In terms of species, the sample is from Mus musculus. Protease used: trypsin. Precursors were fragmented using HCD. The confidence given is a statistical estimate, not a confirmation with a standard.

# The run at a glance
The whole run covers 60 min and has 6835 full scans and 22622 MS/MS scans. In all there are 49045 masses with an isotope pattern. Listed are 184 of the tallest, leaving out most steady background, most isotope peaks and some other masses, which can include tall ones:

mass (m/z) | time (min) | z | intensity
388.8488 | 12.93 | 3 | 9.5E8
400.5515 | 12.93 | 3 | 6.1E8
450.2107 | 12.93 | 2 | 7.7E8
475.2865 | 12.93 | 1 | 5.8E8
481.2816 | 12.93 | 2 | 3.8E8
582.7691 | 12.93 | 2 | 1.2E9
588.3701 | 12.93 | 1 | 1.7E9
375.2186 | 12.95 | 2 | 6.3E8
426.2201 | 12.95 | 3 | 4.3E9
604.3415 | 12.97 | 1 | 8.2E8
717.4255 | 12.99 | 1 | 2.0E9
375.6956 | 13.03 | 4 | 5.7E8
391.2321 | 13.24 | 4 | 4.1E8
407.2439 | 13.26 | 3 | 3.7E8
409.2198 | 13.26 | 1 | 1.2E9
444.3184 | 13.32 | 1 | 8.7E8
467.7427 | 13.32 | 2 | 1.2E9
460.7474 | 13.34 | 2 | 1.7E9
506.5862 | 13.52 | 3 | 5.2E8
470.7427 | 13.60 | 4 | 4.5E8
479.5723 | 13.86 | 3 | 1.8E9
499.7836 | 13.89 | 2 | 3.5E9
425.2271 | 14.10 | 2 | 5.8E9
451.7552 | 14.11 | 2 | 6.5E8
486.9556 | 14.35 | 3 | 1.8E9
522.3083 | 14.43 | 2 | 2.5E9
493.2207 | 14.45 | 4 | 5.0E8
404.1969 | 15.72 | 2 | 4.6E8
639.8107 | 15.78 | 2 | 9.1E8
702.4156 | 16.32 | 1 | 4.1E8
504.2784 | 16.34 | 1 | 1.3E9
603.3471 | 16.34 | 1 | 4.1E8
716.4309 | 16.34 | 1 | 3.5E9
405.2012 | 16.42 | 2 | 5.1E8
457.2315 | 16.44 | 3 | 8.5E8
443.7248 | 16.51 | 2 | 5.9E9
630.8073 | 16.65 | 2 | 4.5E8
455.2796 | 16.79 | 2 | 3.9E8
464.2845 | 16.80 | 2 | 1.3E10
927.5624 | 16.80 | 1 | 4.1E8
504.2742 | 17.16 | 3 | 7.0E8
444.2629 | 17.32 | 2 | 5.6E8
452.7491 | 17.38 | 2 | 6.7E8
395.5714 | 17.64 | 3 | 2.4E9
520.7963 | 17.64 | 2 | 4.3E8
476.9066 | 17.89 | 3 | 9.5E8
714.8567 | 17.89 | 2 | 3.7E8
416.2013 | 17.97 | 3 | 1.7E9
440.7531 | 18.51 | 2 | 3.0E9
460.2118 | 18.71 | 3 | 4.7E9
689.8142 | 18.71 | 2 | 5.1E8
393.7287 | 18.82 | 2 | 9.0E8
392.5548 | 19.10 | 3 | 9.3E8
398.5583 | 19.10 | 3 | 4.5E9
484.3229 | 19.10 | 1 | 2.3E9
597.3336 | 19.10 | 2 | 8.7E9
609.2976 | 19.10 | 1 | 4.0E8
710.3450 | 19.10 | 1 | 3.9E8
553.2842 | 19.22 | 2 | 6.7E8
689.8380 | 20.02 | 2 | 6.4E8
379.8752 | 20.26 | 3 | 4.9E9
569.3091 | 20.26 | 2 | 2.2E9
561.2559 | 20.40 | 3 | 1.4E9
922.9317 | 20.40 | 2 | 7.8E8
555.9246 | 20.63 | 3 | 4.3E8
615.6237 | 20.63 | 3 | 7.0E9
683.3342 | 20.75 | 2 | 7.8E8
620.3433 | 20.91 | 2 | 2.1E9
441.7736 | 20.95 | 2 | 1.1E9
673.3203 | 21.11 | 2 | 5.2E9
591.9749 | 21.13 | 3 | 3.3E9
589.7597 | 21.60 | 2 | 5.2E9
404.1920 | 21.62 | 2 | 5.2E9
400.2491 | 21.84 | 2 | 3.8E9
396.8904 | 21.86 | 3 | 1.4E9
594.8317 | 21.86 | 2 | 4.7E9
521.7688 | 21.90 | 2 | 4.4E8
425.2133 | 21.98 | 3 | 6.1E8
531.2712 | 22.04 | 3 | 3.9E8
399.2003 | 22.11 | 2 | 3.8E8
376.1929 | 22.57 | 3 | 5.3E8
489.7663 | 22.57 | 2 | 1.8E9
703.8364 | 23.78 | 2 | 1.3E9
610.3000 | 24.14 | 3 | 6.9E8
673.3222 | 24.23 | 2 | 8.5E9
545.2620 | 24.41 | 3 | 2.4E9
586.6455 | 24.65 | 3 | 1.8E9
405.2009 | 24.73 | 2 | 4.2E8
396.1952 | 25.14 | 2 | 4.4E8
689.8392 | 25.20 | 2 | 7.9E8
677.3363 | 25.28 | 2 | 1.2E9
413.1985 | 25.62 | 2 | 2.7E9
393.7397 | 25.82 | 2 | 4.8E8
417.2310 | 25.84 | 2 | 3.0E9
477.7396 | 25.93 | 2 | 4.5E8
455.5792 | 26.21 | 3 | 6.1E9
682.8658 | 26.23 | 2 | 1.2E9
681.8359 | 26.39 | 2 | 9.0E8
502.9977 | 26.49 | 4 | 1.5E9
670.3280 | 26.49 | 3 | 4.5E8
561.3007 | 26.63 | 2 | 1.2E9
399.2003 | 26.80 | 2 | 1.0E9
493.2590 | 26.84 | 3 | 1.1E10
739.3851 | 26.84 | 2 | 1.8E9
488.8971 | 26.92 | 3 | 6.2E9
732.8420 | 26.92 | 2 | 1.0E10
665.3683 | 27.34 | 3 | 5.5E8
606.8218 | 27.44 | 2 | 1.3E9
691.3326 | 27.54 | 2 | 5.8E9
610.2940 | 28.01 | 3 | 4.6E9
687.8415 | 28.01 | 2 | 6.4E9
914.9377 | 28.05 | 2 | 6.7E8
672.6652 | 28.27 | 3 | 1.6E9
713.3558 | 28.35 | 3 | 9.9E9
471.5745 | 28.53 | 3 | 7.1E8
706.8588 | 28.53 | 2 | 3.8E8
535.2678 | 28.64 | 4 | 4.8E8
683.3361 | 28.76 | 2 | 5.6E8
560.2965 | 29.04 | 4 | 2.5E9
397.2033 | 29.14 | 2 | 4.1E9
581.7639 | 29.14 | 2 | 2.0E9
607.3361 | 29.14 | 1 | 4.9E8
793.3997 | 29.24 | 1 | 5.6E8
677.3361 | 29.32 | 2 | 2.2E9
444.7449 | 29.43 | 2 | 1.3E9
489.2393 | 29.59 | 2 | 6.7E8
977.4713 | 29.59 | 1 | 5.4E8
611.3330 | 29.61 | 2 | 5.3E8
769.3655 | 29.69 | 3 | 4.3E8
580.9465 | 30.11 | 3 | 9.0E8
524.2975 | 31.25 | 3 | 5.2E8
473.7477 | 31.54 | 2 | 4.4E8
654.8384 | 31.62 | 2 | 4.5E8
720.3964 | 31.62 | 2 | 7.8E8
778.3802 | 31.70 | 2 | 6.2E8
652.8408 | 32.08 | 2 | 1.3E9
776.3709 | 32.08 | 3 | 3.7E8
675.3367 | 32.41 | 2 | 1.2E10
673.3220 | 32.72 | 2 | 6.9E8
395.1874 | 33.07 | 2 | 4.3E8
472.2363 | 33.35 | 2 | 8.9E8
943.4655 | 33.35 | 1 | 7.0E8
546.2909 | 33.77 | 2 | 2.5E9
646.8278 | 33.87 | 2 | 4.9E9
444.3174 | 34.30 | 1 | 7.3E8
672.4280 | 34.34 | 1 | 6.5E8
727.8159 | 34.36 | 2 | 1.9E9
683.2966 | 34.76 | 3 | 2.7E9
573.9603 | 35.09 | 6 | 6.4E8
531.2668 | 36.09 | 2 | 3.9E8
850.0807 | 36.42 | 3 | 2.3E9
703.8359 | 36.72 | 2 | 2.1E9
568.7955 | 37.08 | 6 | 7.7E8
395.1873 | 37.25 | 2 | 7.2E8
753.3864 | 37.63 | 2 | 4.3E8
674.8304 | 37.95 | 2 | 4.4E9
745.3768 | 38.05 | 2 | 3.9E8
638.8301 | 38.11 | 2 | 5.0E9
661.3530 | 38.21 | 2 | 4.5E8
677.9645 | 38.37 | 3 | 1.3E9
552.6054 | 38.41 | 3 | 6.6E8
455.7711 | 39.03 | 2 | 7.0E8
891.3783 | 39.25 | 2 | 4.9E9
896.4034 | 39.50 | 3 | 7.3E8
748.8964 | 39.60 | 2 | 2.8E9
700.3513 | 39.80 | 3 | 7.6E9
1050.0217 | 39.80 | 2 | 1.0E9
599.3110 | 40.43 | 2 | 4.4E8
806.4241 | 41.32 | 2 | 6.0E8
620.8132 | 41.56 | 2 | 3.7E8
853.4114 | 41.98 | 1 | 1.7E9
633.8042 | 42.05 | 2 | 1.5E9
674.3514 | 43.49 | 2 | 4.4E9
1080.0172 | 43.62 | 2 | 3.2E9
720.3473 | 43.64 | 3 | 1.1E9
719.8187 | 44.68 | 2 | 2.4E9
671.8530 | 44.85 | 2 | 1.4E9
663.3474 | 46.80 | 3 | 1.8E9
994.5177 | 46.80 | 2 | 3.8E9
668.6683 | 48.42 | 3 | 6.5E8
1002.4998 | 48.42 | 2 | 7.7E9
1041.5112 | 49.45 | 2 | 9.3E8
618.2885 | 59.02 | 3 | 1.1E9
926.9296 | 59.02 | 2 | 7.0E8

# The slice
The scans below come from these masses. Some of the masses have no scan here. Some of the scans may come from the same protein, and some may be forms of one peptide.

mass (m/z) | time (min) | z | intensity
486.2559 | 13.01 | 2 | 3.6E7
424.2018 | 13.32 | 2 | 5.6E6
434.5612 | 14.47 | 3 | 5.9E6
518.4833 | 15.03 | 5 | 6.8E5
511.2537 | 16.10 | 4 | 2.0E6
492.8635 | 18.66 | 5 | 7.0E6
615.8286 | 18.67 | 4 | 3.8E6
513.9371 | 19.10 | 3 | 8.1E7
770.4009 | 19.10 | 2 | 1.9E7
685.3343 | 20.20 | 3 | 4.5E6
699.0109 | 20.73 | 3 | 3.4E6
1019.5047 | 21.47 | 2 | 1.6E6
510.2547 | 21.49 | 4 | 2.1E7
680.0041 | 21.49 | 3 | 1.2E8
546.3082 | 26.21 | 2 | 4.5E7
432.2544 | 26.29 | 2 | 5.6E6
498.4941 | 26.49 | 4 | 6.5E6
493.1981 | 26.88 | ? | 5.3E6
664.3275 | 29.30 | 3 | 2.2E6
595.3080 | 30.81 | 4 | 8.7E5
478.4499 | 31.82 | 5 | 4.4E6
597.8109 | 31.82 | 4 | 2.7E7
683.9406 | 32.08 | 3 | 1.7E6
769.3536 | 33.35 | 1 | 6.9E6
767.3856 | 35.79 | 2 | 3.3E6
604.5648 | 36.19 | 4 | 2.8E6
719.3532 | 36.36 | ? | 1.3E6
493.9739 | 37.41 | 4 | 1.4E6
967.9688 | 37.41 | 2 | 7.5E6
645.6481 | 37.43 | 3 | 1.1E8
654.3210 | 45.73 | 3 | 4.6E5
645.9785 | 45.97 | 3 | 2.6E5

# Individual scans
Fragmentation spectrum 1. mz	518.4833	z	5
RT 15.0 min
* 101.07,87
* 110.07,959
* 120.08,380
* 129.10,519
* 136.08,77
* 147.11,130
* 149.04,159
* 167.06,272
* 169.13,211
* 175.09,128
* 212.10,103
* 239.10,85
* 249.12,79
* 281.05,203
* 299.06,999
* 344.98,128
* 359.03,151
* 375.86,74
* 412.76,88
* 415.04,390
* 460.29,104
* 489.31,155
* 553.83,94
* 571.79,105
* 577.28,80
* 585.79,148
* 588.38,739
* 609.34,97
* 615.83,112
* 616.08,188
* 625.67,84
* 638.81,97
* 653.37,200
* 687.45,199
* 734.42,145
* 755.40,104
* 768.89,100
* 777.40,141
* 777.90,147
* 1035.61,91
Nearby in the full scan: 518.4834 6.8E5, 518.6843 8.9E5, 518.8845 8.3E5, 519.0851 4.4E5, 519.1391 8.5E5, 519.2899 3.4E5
Explained peaks:
147.11: y1 +K
489.31: y4 +VSR
588.38: y5 +V
687.45: y6 +V
412.76: y7++ +H
1035.61: y9 +PN
553.83: y10++ +A
653.37: y12++ +AQ
755.40: y20+++
585.79: b10++
777.40: b14++
129.10: y1-H2O
609.34: y11-NH3++
577.28: b10-NH3++
768.89: b14-NH3++
212.10: PN internal
101.07: immonium Q
110.07: immonium H
120.08: immonium F
777.90: b14++ M+1
Candidates, best first: {"KPVKDFASC[+57.0215]HLAQAPNHVVVSRK": "good, 90%"}

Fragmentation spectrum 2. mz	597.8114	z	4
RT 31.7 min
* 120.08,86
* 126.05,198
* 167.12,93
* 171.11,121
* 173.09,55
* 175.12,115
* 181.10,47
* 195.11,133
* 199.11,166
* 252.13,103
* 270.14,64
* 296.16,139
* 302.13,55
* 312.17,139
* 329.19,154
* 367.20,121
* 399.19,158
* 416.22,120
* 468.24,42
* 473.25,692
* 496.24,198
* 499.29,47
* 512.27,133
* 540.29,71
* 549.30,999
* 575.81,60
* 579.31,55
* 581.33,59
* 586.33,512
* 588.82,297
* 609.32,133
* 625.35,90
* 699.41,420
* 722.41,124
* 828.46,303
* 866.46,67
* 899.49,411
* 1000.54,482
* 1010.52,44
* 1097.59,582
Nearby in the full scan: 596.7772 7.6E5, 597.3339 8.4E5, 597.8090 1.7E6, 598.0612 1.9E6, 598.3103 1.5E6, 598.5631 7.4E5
Explained peaks: nothing assigned
Candidates, best first: no confident match

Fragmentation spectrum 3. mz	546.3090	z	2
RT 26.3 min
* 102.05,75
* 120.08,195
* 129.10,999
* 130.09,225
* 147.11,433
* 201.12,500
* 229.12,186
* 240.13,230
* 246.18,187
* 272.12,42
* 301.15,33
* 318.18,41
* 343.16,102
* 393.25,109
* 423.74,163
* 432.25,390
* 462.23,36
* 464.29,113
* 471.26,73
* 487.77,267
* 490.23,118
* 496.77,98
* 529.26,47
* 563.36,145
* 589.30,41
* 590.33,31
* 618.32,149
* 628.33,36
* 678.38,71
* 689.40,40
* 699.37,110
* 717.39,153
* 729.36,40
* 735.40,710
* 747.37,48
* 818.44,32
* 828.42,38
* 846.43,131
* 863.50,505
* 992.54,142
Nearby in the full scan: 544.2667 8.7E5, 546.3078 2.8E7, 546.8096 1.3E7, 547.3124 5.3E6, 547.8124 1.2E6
Explained peaks:
147.11: y1 +K
246.18: y2 +V
393.25: y3 +F
464.29: y4 +A
563.36: y5 +V
678.38: y6 +D
735.40: y7 +G
863.50: y8 +K
432.25: y8++
992.54: y9 +E
496.77: y9++
229.12: b2 +VE
529.26: b5 +KGD
628.33: b6 +V
699.37: b7 +A
846.43: b8 +F
129.10: y1-H2O
130.09: y1-NH3
717.39: y7-H2O
423.74: y8-NH3++
487.77: y9-H2O++
828.42: b8-H2O
201.12: a2
818.44: a8
272.12: GDV internal
301.15: KGD internal
318.18: VAF internal
343.16: GDVA internal
102.05: immonium E
120.08: immonium F
Candidates, best first: {"VEKGDVAFVK": "firm, 99%"}

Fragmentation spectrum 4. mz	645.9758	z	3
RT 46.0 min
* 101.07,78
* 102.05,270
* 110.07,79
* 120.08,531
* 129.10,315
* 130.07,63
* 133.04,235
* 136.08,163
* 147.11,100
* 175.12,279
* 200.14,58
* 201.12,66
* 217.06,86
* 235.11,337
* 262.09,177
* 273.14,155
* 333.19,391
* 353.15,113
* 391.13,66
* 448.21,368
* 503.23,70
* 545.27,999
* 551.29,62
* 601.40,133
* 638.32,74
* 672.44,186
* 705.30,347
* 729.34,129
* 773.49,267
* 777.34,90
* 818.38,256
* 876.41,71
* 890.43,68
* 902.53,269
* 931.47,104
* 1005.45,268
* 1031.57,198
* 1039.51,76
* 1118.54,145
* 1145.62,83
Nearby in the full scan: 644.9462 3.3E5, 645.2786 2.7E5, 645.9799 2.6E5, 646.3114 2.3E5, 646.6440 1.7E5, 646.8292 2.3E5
Explained peaks:
175.12: y1 +R
333.19: y3 +GT
448.21: y4 +D
545.27: y5 +P
273.14: y5++
705.30: y6 +C[+57.0215]
353.15: y6++
818.38: y7 +L
931.47: y8 +L
729.34: b6
876.41: b7 +F
1005.45: b8 +E
503.23: b8++
1118.54: b9 +L
201.12: a2
101.07: immonium Q
102.05: immonium E
120.08: immonium F
133.04: immonium C(cam)
Candidates, best first: {"N[+0.9840]LKQEDFELLC[+57.0215]PDGTR": "good, 90%", "NLKQ[+0.9840]EDFELLC[+57.0215]PDGTR": "speculative, 5%"}
These differ only in where the modification sits.

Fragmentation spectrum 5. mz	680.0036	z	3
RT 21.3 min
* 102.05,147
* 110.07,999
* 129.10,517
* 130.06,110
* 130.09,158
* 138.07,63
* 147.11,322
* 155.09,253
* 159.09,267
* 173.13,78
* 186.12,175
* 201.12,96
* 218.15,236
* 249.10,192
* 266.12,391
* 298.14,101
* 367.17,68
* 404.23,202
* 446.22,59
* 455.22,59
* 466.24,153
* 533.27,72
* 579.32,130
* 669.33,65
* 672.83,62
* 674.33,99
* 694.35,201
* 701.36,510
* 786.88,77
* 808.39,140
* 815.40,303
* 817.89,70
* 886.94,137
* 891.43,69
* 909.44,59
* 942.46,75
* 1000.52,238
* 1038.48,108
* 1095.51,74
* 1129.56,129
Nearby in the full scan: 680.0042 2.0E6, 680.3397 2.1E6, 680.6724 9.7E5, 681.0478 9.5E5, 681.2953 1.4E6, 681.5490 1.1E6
Explained peaks:
147.11: y1 +K
218.15: y2 +A
404.23: y3 +W
533.27: y4 +E
701.36: y6 +PA
815.40: y7 +N
1000.52: y9 +GK
1129.56: y10 +E
672.83: y12++ +NT
786.88: y14++ +LD
886.94: y16++ +TV
266.12: b2 +HQ
367.17: b3 +T
466.24: b4 +V
579.32: b5 +L
694.35: b6 +D
808.39: b7 +N
909.44: b8 +T
455.22: b8++
1038.48: b9 +E
1095.51: b10 +G
669.33: b12++ +KN
817.89: b15++ +PAE
129.10: y1-H2O
130.09: y1-NH3
201.12: y2-NH3
942.46: y17-NH3++
249.10: b2-NH3
891.43: b8-H2O
446.22: b8-H2O++
674.33: p-NH3+++
186.12: GK internal
298.14: PAE internal
102.05: immonium E
110.07: immonium H
159.09: immonium W
Candidates, best first: {"HQTVLDNTEGKNPAEWAK": "firm, 99%"}

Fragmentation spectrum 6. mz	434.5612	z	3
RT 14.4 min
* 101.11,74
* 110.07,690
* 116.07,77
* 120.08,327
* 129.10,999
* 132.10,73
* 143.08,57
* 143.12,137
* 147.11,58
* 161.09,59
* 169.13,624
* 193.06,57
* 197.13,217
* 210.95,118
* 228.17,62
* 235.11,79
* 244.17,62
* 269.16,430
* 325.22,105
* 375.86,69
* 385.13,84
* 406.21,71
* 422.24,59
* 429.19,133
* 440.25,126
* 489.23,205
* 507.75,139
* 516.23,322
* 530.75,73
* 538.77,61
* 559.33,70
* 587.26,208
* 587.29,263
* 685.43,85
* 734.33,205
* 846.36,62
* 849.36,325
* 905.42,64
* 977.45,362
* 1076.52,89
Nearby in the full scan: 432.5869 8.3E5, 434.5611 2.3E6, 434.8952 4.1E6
Explained peaks:
132.10: y1 +L
269.16: y2 +H
429.19: y3 +C[+57.0215]
516.23: y4 +S
587.26: y5 +A
734.33: y6 +F
849.36: y7 +D
977.45: y8 +K
489.23: y8++
1076.52: y9 +V
538.77: y9++
587.29: y10++ +P
325.22: b3 +KPV
101.11: a1
169.13: PV-CO internal
197.13: PV internal
228.17: VK internal
385.13: SC[+57.0215]H internal
440.25: PVKD internal
110.07: immonium H
120.08: immonium F
Candidates, best first: {"KPVKDFASC[+57.0215]HL": "firm, 99%"}

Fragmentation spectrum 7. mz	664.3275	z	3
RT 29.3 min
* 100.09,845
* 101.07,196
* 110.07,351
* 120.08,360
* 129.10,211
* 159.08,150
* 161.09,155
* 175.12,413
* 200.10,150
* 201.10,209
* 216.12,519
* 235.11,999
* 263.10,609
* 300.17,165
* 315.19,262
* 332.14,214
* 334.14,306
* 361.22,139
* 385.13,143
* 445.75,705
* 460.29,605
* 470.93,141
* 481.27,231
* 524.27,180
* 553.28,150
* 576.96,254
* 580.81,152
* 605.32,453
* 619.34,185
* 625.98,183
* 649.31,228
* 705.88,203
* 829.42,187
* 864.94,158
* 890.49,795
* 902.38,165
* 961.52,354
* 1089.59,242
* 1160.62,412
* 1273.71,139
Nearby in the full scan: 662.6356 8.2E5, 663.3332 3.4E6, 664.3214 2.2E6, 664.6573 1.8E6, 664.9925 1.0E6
Explained peaks:
175.12: y1 +R
361.22: y3 +VS
460.29: y4 +V
890.49: y8
445.75: y8++
961.52: y9 +A
481.27: y9++
1089.59: y10 +Q
1160.62: y11 +A
580.81: y11++
1273.71: y12 +L
705.88: y13++ +H
829.42: y15++ +SC[+57.0215]
553.28: y15+++
864.94: y16++ +A
576.96: y16+++
625.98: y17+++ +F
263.10: b2 +DF
334.14: b3 +A
902.38: b8
235.11: a2
159.08: AS internal
200.10: AQ internal
332.14: PN[-17.0265]H internal
385.13: SC[+57.0215]H internal
101.07: immonium Q
110.07: immonium H
120.08: immonium F
Candidates, best first: {"DFASC[+57.0215]HLAQAPN[-17.0265]HVVVSR": "speculative, 35%"}

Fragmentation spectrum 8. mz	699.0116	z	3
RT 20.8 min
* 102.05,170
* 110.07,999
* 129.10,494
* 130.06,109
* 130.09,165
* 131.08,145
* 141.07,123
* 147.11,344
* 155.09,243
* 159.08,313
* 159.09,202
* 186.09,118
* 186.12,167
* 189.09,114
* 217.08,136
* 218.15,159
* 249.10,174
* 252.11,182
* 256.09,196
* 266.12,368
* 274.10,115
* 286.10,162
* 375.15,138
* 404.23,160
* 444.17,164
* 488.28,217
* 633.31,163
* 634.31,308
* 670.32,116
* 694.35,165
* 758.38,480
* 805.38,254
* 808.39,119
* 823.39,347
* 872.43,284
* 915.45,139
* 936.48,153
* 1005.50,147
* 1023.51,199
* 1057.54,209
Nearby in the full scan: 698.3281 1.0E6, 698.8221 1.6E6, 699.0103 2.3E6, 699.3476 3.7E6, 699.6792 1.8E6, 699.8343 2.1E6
Compared with scan 5, this peptide measures about 57.02 Da heavier. Shared peaks include scan 5's b2, b6, b7, y1, y2 and y3. Moved by the same mass, divided by the ion's charge: scan 5's y6 to 758.38, y7 to 872.43, y9 to 1057.54, y16++ to 915.45.
Explained peaks:
147.11: y1 +K
218.15: y2 +A
404.23: y3 +W
758.38: y6 +PAE[+57.0215]
872.43: y7 +N
1057.54: y9 +GK
915.45: y16++
266.12: b2 +HQ
694.35: b6
808.39: b7 +N
129.10: y1-H2O
130.09: y1-NH3
249.10: b2-NH3
186.12: GK internal
102.05: immonium E
110.07: immonium H
159.09: immonium W
Candidates, best first: {"HQTVLDNTEGKNPAE[+57.0215]WAK": "fair, 70%"}

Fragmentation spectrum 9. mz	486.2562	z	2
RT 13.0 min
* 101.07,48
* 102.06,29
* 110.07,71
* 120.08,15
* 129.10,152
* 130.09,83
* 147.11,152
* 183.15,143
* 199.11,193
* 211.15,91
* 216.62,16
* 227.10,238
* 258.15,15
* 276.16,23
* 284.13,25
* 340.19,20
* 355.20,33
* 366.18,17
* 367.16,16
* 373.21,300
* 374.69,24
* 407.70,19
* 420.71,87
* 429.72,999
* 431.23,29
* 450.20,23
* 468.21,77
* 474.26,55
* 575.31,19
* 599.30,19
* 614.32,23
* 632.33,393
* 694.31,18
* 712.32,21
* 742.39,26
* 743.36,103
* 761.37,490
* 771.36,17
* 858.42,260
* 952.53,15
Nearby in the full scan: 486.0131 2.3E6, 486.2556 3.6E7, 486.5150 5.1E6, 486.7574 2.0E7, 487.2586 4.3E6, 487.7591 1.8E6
Explained peaks:
147.11: y1 +K
276.16: y2 +E
373.21: y3 +P
474.26: y4 +T
575.31: y5 +T
632.33: y6 +G
761.37: y7 +E
858.42: y8 +P
429.72: y8++
211.15: b2 +LP
340.19: b3 +E
599.30: b6 +GTT
129.10: y1-H2O
130.09: y1-NH3
258.15: y2-H2O
355.20: y3-H2O
614.32: y6-H2O
743.36: y7-H2O
420.71: y8-H2O++
183.15: a2
199.11: TP internal
227.10: PE internal
284.13: PEG internal
102.06: immonium E
Candidates, best first: {"LPEGTTPEK": "firm, 99%"}

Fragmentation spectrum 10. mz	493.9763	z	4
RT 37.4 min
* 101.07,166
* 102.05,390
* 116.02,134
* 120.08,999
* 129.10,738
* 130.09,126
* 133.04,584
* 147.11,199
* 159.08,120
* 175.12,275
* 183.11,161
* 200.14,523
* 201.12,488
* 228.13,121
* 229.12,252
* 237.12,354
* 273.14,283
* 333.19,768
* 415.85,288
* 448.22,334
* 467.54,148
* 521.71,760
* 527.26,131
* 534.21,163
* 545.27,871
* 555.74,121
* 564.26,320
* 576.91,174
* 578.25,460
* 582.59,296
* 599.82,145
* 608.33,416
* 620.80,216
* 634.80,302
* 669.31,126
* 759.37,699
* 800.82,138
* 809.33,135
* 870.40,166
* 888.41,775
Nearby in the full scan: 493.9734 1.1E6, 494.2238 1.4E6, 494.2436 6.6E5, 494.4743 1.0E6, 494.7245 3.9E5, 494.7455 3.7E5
Against scan 4, the neutral mass is about 36.97 Da heavier. Shared peaks include that scan's y1, y3, y4, y5 and y5++. Shifted by that mass, divided by the ion's charge: that scan's b8++ to 521.71.
Explained peaks:
175.12: y1 +R
333.19: y3 +GT
448.22: y4 +D
545.27: y5 +P
273.14: y5++
809.33: y13++
582.59: y14+++ +K
228.13: b2 +NL
521.71: b8++
578.25: b9++ +L
634.80: b10++ +L
527.26: y5-H2O
800.82: y13-NH3++
200.14: a2
159.08: GT internal
101.07: immonium Q
102.05: immonium E
120.08: immonium F
133.04: immonium C(cam)
Candidates, best first: {"NLKQEDFELLC[+57.0215]PDGTR plus a potassium ion in place of a proton (+37.956 Da), site not determined": "good, 90%"}

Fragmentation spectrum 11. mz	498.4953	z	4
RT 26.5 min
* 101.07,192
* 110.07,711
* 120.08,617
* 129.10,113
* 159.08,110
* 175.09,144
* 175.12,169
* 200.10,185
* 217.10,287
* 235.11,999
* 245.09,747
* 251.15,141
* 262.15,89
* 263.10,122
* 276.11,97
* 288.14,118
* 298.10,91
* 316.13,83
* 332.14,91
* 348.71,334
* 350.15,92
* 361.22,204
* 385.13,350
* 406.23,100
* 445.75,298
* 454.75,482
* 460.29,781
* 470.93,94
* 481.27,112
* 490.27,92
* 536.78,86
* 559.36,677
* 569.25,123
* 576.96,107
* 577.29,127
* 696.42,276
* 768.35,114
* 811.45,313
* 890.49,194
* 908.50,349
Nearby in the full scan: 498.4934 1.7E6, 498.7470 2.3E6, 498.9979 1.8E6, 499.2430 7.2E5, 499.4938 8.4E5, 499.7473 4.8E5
Explained peaks:
175.12: y1 +R
262.15: y2 +S
361.22: y3 +V
460.29: y4 +V
559.36: y5 +V
696.42: y6 +H
348.71: y6++
890.49: y8 +PN[-17.0265]
445.75: y8++
481.27: y9++ +A
470.93: y13+++
576.96: y16+++ +ASC[+57.0215]
263.10: b2 +DF
536.78: y10-NH3++
245.09: b2-H2O
316.13: b3-H2O
235.11: a2
159.08: AS internal
200.10: AQ internal
251.15: HL internal
298.10: C[+57.0215]H internal
332.14: PN[-17.0265]H internal
385.13: SC[+57.0215]H internal
101.07: immonium Q
110.07: immonium H
120.08: immonium F
577.29: y16+++ M+1
Candidates, best first: {"DFASC[+57.0215]HLAQAPN[-17.0265]HVVVSR": "fair, 75%"}

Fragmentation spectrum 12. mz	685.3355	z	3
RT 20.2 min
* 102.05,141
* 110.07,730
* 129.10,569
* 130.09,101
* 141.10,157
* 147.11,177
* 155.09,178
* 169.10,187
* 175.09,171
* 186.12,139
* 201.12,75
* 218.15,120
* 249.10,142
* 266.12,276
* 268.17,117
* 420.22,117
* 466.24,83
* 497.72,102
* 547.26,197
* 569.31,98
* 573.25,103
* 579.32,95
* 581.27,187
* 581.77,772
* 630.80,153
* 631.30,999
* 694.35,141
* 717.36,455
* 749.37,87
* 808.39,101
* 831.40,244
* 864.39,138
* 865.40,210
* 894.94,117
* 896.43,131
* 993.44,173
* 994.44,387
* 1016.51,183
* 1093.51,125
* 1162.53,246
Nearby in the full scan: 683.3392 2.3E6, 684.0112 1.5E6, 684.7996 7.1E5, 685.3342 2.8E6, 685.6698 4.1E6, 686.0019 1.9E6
Relative to scan 5, this peptide measures about 16.00 Da heavier. The peaks in common include that scan's b2, b4, b5, b6, b7, y1 and y2. Moved by the same mass, divided by the ion's charge: that scan's y3 to 420.22, y6 to 717.36, y7 to 831.40, y9 to 1016.51, y16++ to 894.94.
Explained peaks:
147.11: y1 +K
218.15: y2 +A
420.22: y3 +W[+15.9949]
717.36: y6 +PAE
831.40: y7 +N
1016.51: y9 +GK
894.94: y16++
266.12: b2 +HQ
466.24: b4 +TV
579.32: b5 +L
694.35: b6 +D
808.39: b7 +N
129.10: y1-H2O
130.09: y1-NH3
201.12: y2-NH3
249.10: b2-NH3
175.09: b3-H2O++
102.05: immonium E
110.07: immonium H
Candidates, best first: {"HQTVLDNTEGKNPAEW[+15.9949]AK": "good, 90%"}

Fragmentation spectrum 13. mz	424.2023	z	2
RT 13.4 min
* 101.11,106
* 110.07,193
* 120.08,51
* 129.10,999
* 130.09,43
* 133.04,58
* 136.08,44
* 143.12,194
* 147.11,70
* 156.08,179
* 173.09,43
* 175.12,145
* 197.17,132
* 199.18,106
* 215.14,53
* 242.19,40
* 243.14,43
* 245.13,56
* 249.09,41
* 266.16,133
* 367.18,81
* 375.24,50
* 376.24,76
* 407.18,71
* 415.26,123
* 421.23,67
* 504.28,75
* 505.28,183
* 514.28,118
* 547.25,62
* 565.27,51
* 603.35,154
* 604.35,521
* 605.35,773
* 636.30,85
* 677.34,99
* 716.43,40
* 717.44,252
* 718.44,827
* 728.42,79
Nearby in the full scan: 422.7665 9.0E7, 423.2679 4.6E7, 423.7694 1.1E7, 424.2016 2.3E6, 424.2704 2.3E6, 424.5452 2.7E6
Explained peaks:
147.11: y1 +K
565.27: y4 +EW[+31.9898]A
636.30: y5 +A
367.18: y6++ +P
129.10: y1-H2O
130.09: y1-NH3
547.25: y4-H2O
101.11: immonium K
Candidates, best first: {"NPAEW[+31.9898]AK": "tentative, 40%"}

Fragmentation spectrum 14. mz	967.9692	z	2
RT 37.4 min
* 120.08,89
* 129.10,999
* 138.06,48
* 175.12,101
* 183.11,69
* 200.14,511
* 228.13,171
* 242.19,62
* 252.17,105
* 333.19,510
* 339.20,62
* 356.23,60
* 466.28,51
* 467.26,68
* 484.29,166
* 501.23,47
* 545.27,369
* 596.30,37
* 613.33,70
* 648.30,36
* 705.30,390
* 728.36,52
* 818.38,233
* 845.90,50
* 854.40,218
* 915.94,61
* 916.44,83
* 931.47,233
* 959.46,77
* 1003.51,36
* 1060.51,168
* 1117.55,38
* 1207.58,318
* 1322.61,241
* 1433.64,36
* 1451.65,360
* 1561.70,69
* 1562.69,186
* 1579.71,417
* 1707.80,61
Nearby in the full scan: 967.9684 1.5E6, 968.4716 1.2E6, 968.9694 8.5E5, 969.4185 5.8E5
Relative to scan 4, the neutral mass is about 0.98 Da lighter. Shared peaks include that scan's y1, y3, y5, y6, y7 and y8. Moved by the same mass: that scan's b6 to 728.36, b9 to 1117.55.
Explained peaks:
175.12: y1 +R
333.19: y3 +GT
545.27: y5 +PD
705.30: y6 +C[+57.0215]
818.38: y7 +L
931.47: y8 +L
1060.51: y9 +E
1207.58: y10 +F
1322.61: y11 +D
1451.65: y12 +E
1579.71: y13 +Q
1707.80: y14 +K
854.40: y14++
228.13: b2 +NL
356.23: b3 +K
484.29: b4 +Q
613.33: b5 +E
728.36: b6 +D
1117.55: b9 +FEL
1433.64: y12-H2O
1561.70: y13-H2O
1562.69: y13-NH3
845.90: y14-NH3++
339.20: b3-NH3
466.28: b4-H2O
467.26: b4-NH3
596.30: b5-NH3
200.14: a2
959.46: p-NH3++
242.19: LK internal
501.23: KQED internal
120.08: immonium F
Candidates, best first: {"NLKQEDFELLC[+57.0215]PDGTR": "firm, 99%"}

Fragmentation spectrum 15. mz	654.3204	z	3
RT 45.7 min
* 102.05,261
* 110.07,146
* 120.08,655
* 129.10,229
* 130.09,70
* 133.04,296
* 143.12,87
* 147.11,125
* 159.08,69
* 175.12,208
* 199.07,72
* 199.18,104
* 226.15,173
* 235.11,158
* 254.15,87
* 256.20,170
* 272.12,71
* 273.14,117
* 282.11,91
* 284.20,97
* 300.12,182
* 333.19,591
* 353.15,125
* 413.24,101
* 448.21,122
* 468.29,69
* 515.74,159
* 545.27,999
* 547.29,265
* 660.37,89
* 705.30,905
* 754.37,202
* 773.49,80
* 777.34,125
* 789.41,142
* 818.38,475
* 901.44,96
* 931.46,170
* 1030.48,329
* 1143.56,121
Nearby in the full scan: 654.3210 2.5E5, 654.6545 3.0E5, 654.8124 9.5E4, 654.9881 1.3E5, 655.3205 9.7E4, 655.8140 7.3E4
Compared with scan 14, the neutral mass is about 26.02 Da heavier. Recurring here: that scan's y1, y3, y5, y6, y7 and y8. Moved by the same mass: scan 14's b2 to 254.15, b6 to 754.37, b9 to 1143.56.
Explained peaks:
175.12: y1 +R
333.19: y3 +GT
448.21: y4 +D
545.27: y5 +P
273.14: y5++
705.30: y6 +C[+57.0215]
353.15: y6++
818.38: y7 +L
931.46: y8 +L
254.15: b2 +[+26.0157]-NL
754.37: b6
901.44: b7 +F
1030.48: b8 +E
515.74: b8++
1143.56: b9 +L
226.15: a2
159.08: GT internal
102.05: immonium E
120.08: immonium F
133.04: immonium C(cam)
Candidates, best first: {"[+26.0157]-NLKQEDFELLC[+57.0215]PDGTR": "fair, 80%"}

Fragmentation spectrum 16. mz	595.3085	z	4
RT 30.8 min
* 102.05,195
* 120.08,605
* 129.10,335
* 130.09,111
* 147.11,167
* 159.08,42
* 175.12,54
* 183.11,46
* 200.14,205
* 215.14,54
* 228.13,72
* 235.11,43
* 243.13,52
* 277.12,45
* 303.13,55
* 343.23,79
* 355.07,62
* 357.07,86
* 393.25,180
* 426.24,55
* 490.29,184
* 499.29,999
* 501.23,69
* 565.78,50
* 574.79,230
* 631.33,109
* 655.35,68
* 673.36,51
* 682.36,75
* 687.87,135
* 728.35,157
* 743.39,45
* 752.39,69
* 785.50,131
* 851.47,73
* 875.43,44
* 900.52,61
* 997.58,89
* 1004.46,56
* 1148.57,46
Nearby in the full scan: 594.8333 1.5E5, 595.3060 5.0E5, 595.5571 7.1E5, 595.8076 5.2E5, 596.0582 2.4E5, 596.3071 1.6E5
Against scan 14, the neutral mass is about 443.28 Da heavier. The peaks in common include scan 14's b2 and b6. Moved by the same mass: scan 14's y6 to 1148.57 (y10 here).
Explained peaks:
147.11: y1 +K
343.23: y3 +PV
785.50: y7
393.25: y7++
900.52: y8 +D
997.58: y9 +P
499.29: y9++
1148.57: y10 +C[+47.9847]
574.79: y10++
631.33: y11++ +L
687.87: y12++ +L
752.39: y13++ +E
228.13: b2 +NL
728.35: b6
875.43: b7 +F
1004.46: b8 +E
129.10: y1-H2O
130.09: y1-NH3
490.29: y9-H2O++
565.78: y10-H2O++
743.39: y13-H2O++
200.14: a2
159.08: GT internal
215.14: EL-CO internal
243.13: EL internal
277.12: FE internal
501.23: KQED internal
655.35: PDGTRK internal
102.05: immonium E
120.08: immonium F
Candidates, best first: {"NLKQEDFELLC[+47.9847]PDGTRKPVK": "good, 90%"}

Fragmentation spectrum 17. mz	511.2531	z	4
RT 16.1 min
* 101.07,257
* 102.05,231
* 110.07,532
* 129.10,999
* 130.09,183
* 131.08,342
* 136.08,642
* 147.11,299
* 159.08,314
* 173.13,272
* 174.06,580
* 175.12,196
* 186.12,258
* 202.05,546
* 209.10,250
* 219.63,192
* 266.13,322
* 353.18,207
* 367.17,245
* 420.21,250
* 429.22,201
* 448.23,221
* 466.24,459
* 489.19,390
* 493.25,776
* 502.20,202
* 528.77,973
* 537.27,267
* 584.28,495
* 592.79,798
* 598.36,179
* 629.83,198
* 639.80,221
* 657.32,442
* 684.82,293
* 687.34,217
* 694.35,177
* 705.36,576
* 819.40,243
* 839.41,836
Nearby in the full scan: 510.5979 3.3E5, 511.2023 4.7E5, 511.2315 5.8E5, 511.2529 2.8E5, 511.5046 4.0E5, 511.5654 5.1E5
Explained peaks:
147.11: y1 +K
537.27: y4 +EW[+3.9949]A
705.36: y6 +PA
353.18: y6++
819.40: y7 +N
266.13: b2 +HQ
367.17: b3 +T
466.24: b4 +V
694.35: b6 +LD
129.10: y1-H2O
130.09: y1-NH3
448.23: b4-H2O
101.07: immonium Q
102.05: immonium E
110.07: immonium H
Candidates, best first: {"HQTVLDNTEGKNPAEW[+3.9949]AK": "tentative, 40%"}

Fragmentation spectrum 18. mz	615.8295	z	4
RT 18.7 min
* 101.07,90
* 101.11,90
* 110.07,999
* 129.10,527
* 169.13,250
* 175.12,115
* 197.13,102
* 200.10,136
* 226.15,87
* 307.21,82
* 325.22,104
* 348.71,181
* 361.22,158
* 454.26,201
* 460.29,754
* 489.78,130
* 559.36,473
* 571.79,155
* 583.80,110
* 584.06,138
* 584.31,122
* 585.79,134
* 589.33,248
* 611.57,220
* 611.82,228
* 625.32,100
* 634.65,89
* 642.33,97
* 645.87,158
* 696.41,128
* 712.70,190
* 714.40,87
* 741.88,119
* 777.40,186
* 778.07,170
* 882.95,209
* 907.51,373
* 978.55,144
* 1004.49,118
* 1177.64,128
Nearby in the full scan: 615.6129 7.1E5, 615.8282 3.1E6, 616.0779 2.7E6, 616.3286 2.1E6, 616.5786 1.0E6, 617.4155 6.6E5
Against scan 1, this peptide measures about 128.09 Da lighter. The peaks in common include scan 1's b10++ and b14++. Shifted by that mass, divided by the ion's charge: that scan's y4 to 361.22 (y3 here), y5 to 460.29 (y4 here), y6 to 559.36 (y5 here), y7++ to 348.71 (y6++ here), y9 to 907.51 (y8 here).
Explained peaks:
175.12: y1 +R
361.22: y3 +VS
460.29: y4 +V
559.36: y5 +V
696.41: y6 +H
348.71: y6++
907.51: y8 +PN
454.26: y8++
978.55: y9 +A
489.78: y9++
1177.64: y11 +AQ
589.33: y11++
645.87: y12++ +L
714.40: y13++ +H
1004.49: y18++
712.70: y19+++ +K
778.07: y21+++ +PV
583.80: y21++++
226.15: b2 +KP
325.22: b3 +V
585.79: b10++
642.33: b11++ +L
741.88: b13++ +AQ
777.40: b14++ +A
882.95: b16++ +PN
634.65: b17+++ +H
307.21: b3-H2O
101.11: a1
611.57: p-NH3++++
169.13: PV-CO internal
197.13: PV internal
200.10: AQ internal
101.07: immonium Q
110.07: immonium H
584.06: y21++++ M+1
584.31: y21++++ M+2
611.82: p-NH3++++ M+1
Candidates, best first: {"KPVKDFASC[+57.0215]HLAQAPNHVVVSR": "firm, 99%"}

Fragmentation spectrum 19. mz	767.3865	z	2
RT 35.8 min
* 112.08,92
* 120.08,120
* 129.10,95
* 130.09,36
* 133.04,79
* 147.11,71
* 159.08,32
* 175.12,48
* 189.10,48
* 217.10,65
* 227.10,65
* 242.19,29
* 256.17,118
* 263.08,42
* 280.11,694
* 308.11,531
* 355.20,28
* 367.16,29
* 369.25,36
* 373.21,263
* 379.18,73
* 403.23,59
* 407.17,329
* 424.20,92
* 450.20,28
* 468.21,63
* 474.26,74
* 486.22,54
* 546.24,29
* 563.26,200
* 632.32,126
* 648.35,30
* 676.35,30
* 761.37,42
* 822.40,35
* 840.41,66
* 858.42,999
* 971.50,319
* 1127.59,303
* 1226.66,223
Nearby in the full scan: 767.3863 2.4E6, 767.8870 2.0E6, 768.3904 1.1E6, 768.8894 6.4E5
Relative to scan 9, the neutral mass is about 562.26 Da heavier. Recurring here: scan 9's y1, y3, y4, y6, y7 and y8.
Explained peaks:
147.11: y1 +K
373.21: y3 +PE
474.26: y4 +T
632.32: y6 +GT
761.37: y7 +E
858.42: y8 +P
971.50: y9 +L
1127.59: y10 +K[+27.9949]
1226.66: y11 +V
308.11: b2 +C[+57.0215]F
407.17: b3 +V
563.26: b4 +K[+27.9949]
676.35: b5 +L
129.10: y1-H2O
130.09: y1-NH3
355.20: y3-H2O
840.41: y8-H2O
546.24: b4-NH3
133.04: a1
280.11: a2
379.18: a3
648.35: a5
159.08: GT internal
227.10: PE internal
256.17: VK[+27.9949] internal
369.25: VK[+27.9949]L internal
403.23: FVK[+27.9949] internal
486.22: PEGTT internal
120.08: immonium F
Candidates, best first: {"C[+57.0215]FVK[+27.9949]LPEGTTPEK": "good, 90%"}

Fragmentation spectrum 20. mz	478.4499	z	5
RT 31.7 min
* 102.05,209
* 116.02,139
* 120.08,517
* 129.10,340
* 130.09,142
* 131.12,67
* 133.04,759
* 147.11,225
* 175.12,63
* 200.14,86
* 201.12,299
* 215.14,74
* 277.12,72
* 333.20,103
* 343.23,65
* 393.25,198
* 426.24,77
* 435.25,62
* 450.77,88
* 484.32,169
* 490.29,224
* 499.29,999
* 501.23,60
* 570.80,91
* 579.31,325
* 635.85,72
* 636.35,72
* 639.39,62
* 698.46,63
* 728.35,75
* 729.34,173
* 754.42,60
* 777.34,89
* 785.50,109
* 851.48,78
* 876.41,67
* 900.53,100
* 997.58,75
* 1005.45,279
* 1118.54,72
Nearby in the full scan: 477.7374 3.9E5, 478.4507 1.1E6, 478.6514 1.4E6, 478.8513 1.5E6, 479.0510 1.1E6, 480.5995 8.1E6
Relative to scan 4, the neutral mass is about 452.31 Da heavier. The peaks in common include scan 4's b6, b7, b8 and b9. Shifted by that mass, divided by the ion's charge: scan 4's y3 to 785.50 (y7 here), y4 to 900.53 (y8 here), y5 to 997.58 (y9 here), y5++ to 499.29 (y9++ here), y6++ to 579.31 (y10++ here).
Explained peaks:
147.11: y1 +K
343.23: y3 +PV
785.50: y7
393.25: y7++
900.53: y8 +D
450.77: y8++
997.58: y9 +P
499.29: y9++
333.20: y9+++
579.31: y10++ +C[+57.0215]
635.85: y11++ +L
729.34: b6
876.41: b7 +F
1005.45: b8 +E
1118.54: b9 +L
129.10: y1-H2O
130.09: y1-NH3
490.29: y9-H2O++
570.80: y10-NH3++
201.12: a2
277.12: FE internal
501.23: KQED internal
102.05: immonium E
120.08: immonium F
133.04: immonium C(cam)
636.35: y11++ M+1
Candidates, best first: {"N[+0.9840]LKQEDFELLC[+57.0215]PDGTRKPVK": "good, 90%", "NLKQ[+0.9840]EDFELLC[+57.0215]PDGTRKPVK": "speculative, 5%"}
These differ only in where the modification sits.

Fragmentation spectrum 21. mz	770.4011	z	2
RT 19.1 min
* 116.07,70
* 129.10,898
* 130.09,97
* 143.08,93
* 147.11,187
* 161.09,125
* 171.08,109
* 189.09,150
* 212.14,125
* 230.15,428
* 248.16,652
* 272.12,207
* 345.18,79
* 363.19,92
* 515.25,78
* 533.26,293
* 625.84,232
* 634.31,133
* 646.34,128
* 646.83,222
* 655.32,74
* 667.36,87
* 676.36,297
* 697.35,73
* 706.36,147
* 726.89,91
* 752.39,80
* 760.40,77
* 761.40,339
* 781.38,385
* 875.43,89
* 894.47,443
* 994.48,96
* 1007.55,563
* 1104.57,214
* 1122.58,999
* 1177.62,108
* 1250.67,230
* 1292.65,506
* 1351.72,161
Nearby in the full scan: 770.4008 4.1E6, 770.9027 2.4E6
Explained peaks:
147.11: y1 +K
248.16: y2 +T
363.19: y3 +D
634.31: y5 +RD
781.38: y6 +F
894.47: y7 +L
1007.55: y8 +L
1122.58: y9 +D
1250.67: y10 +K
625.84: y10++
1351.72: y11 +T
676.36: y11++
726.89: y12++ +T
189.09: b2 +ST
533.26: b5 +TKD
646.34: b6 +L
1177.62: b10
1292.65: b11 +D
646.83: b11++
697.35: b12++ +T
129.10: y1-H2O
130.09: y1-NH3
230.15: y2-H2O
345.18: y3-H2O
1104.57: y9-H2O
667.36: y11-H2O++
171.08: b2-H2O
272.12: b3-H2O
515.25: b5-H2O
161.09: a2
761.40: p-H2O++
Candidates, best first: {"STTKDLLFRDDTK": "firm, 99%"}

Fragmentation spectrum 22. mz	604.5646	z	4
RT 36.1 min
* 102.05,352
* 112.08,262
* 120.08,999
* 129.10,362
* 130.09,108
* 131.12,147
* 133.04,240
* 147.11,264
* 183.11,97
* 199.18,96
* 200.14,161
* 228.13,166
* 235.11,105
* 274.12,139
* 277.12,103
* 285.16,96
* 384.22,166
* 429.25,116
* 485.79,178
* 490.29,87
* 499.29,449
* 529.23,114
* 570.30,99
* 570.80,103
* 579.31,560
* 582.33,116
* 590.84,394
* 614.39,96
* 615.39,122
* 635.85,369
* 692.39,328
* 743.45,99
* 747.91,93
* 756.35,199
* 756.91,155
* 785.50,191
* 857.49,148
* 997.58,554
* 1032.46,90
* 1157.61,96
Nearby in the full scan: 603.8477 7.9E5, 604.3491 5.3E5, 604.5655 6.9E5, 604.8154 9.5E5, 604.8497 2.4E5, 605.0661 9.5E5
Explained peaks:
147.11: y1 +K
785.50: y7
997.58: y9 +PD
499.29: y9++
1157.61: y10 +C[+57.0215]
579.31: y10++
635.85: y11++ +L
692.39: y12++ +L
756.91: y13++ +E
384.22: b3 +[+27.9949]-NLK
756.35: b6 +QED
1032.46: b8 +FE
129.10: y1-H2O
130.09: y1-NH3
490.29: y9-H2O++
570.30: y10-H2O++
570.80: y10-NH3++
747.91: y13-H2O++
228.13: a2
274.12: LC[+57.0215] internal
277.12: FE internal
102.05: immonium E
120.08: immonium F
133.04: immonium C(cam)
Candidates, best first: {"[+27.9949]-NLKQEDFELLC[+57.0215]PDGTRKPVK": "tentative, 45%", "NLK[+27.9949]QEDFELLC[+57.0215]PDGTRKPVK": "tentative, 45%"}
These differ only in where the modification sits.

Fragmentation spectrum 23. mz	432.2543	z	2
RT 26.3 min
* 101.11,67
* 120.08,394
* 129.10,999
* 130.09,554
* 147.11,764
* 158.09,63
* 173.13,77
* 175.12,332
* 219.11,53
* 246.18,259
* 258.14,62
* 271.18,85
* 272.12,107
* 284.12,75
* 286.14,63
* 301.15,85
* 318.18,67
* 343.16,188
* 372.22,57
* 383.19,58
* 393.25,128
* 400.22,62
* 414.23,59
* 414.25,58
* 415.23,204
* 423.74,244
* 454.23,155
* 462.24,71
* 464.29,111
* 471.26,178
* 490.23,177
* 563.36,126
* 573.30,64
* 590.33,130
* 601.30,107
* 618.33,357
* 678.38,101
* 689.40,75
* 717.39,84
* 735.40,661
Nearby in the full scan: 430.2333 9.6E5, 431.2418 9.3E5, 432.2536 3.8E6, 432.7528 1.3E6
Relative to scan 3, the neutral mass is about 228.11 Da lighter. The peaks in common include scan 3's y1, y2, y3, y4, y5, y6 and y7. Moved by the same mass: scan 3's b5 to 301.15 (b3 here), b6 to 400.22 (b4 here), b7 to 471.26 (b5 here), b8 to 618.33 (b6 here).
Explained peaks:
147.11: y1 +K
246.18: y2 +V
393.25: y3 +F
464.29: y4 +A
563.36: y5 +V
678.38: y6 +D
735.40: y7 +G
301.15: b3 +KGD
400.22: b4 +V
471.26: b5 +A
618.33: b6 +F
717.39: b7 +V
129.10: y1-H2O
130.09: y1-NH3
284.12: b3-NH3
383.19: b4-NH3
454.23: b5-NH3
601.30: b6-NH3
101.11: a1
372.22: a4
590.33: a6
689.40: a7
423.74: p-NH3++
219.11: AF internal
272.12: GDV internal
286.14: DVA internal
318.18: VAF internal
343.16: GDVA internal
120.08: immonium F
Candidates, best first: {"KGDVAFVK": "firm, 99%"}

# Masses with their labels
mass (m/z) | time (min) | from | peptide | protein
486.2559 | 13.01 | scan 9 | LPEGTTPEK | Tf
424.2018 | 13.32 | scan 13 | NPAEW[+31.9898]AK (only a guess) | Tf, if the peptide is right
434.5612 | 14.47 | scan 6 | KPVKDFASC[+57.0215]HL | Tf
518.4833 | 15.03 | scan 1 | KPVKDFASC[+57.0215]HLAQAPNHVVVSRK | Tf
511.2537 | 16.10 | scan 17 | HQTVLDNTEGKNPAEW[+3.9949]AK (only a guess) | Tf, if the peptide is right
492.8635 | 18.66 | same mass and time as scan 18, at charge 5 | KPVKDFASC[+57.0215]HLAQAPNHVVVSR | Tf
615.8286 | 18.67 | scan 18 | KPVKDFASC[+57.0215]HLAQAPNHVVVSR | Tf
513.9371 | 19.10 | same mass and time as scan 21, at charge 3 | STTKDLLFRDDTK | Tf
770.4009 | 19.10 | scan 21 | STTKDLLFRDDTK | Tf
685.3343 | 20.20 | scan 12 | HQTVLDNTEGKNPAEW[+15.9949]AK | Tf
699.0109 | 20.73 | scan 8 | HQTVLDNTEGKNPAE[+57.0215]WAK (uncertain) | Tf, if the peptide is right
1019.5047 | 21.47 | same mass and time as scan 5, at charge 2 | HQTVLDNTEGKNPAEWAK | Tf
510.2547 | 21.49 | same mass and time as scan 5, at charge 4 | HQTVLDNTEGKNPAEWAK | Tf
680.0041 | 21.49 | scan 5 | HQTVLDNTEGKNPAEWAK | Tf
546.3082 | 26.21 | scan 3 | VEKGDVAFVK | Tf
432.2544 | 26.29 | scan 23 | KGDVAFVK | Tf
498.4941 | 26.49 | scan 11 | DFASC[+57.0215]HLAQAPN[-17.0265]HVVVSR (uncertain) | Tf, if the peptide is right
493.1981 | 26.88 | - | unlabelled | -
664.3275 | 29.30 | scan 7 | DFASC[+57.0215]HLAQAPN[-17.0265]HVVVSR (only a guess) | Tf, if the peptide is right
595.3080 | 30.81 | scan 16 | NLKQEDFELLC[+47.9847]PDGTRKPVK | Tf
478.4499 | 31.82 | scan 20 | N[+0.9840]LKQEDFELLC[+57.0215]PDGTRKPVK (site uncertain) | Tf
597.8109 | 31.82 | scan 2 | unlabelled | -
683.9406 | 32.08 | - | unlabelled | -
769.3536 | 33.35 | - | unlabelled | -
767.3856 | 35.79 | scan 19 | C[+57.0215]FVK[+27.9949]LPEGTTPEK | Tf
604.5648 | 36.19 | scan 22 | [+27.9949]-NLKQEDFELLC[+57.0215]PDGTRKPVK (site uncertain) | Tf
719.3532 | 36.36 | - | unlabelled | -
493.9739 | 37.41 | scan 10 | NLKQEDFELLC[+57.0215]PDGTR, carrying a potassium ion in place of a proton (+37.956 Da) at an undetermined site | Tf
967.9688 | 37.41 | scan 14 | NLKQEDFELLC[+57.0215]PDGTR | Tf
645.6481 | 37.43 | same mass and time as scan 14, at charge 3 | NLKQEDFELLC[+57.0215]PDGTR | Tf
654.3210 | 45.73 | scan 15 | [+26.0157]-NLKQEDFELLC[+57.0215]PDGTR (uncertain) | Tf, if the peptide is right
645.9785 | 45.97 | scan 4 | N[+0.9840]LKQEDFELLC[+57.0215]PDGTR (site uncertain) | Tf

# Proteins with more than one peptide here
- Scans 1, 3, 4, 5, 6, 9, 10, 12, 14, 16, 18, 19, 20, 21, 22 and 23: 11 peptides of Serotransferrin (Tf, Q921I1). These scans cover residues 545-611 and 642-667 of its 697 residues. Scans 7, 8, 11, 13, 15 and 17 may belong here too.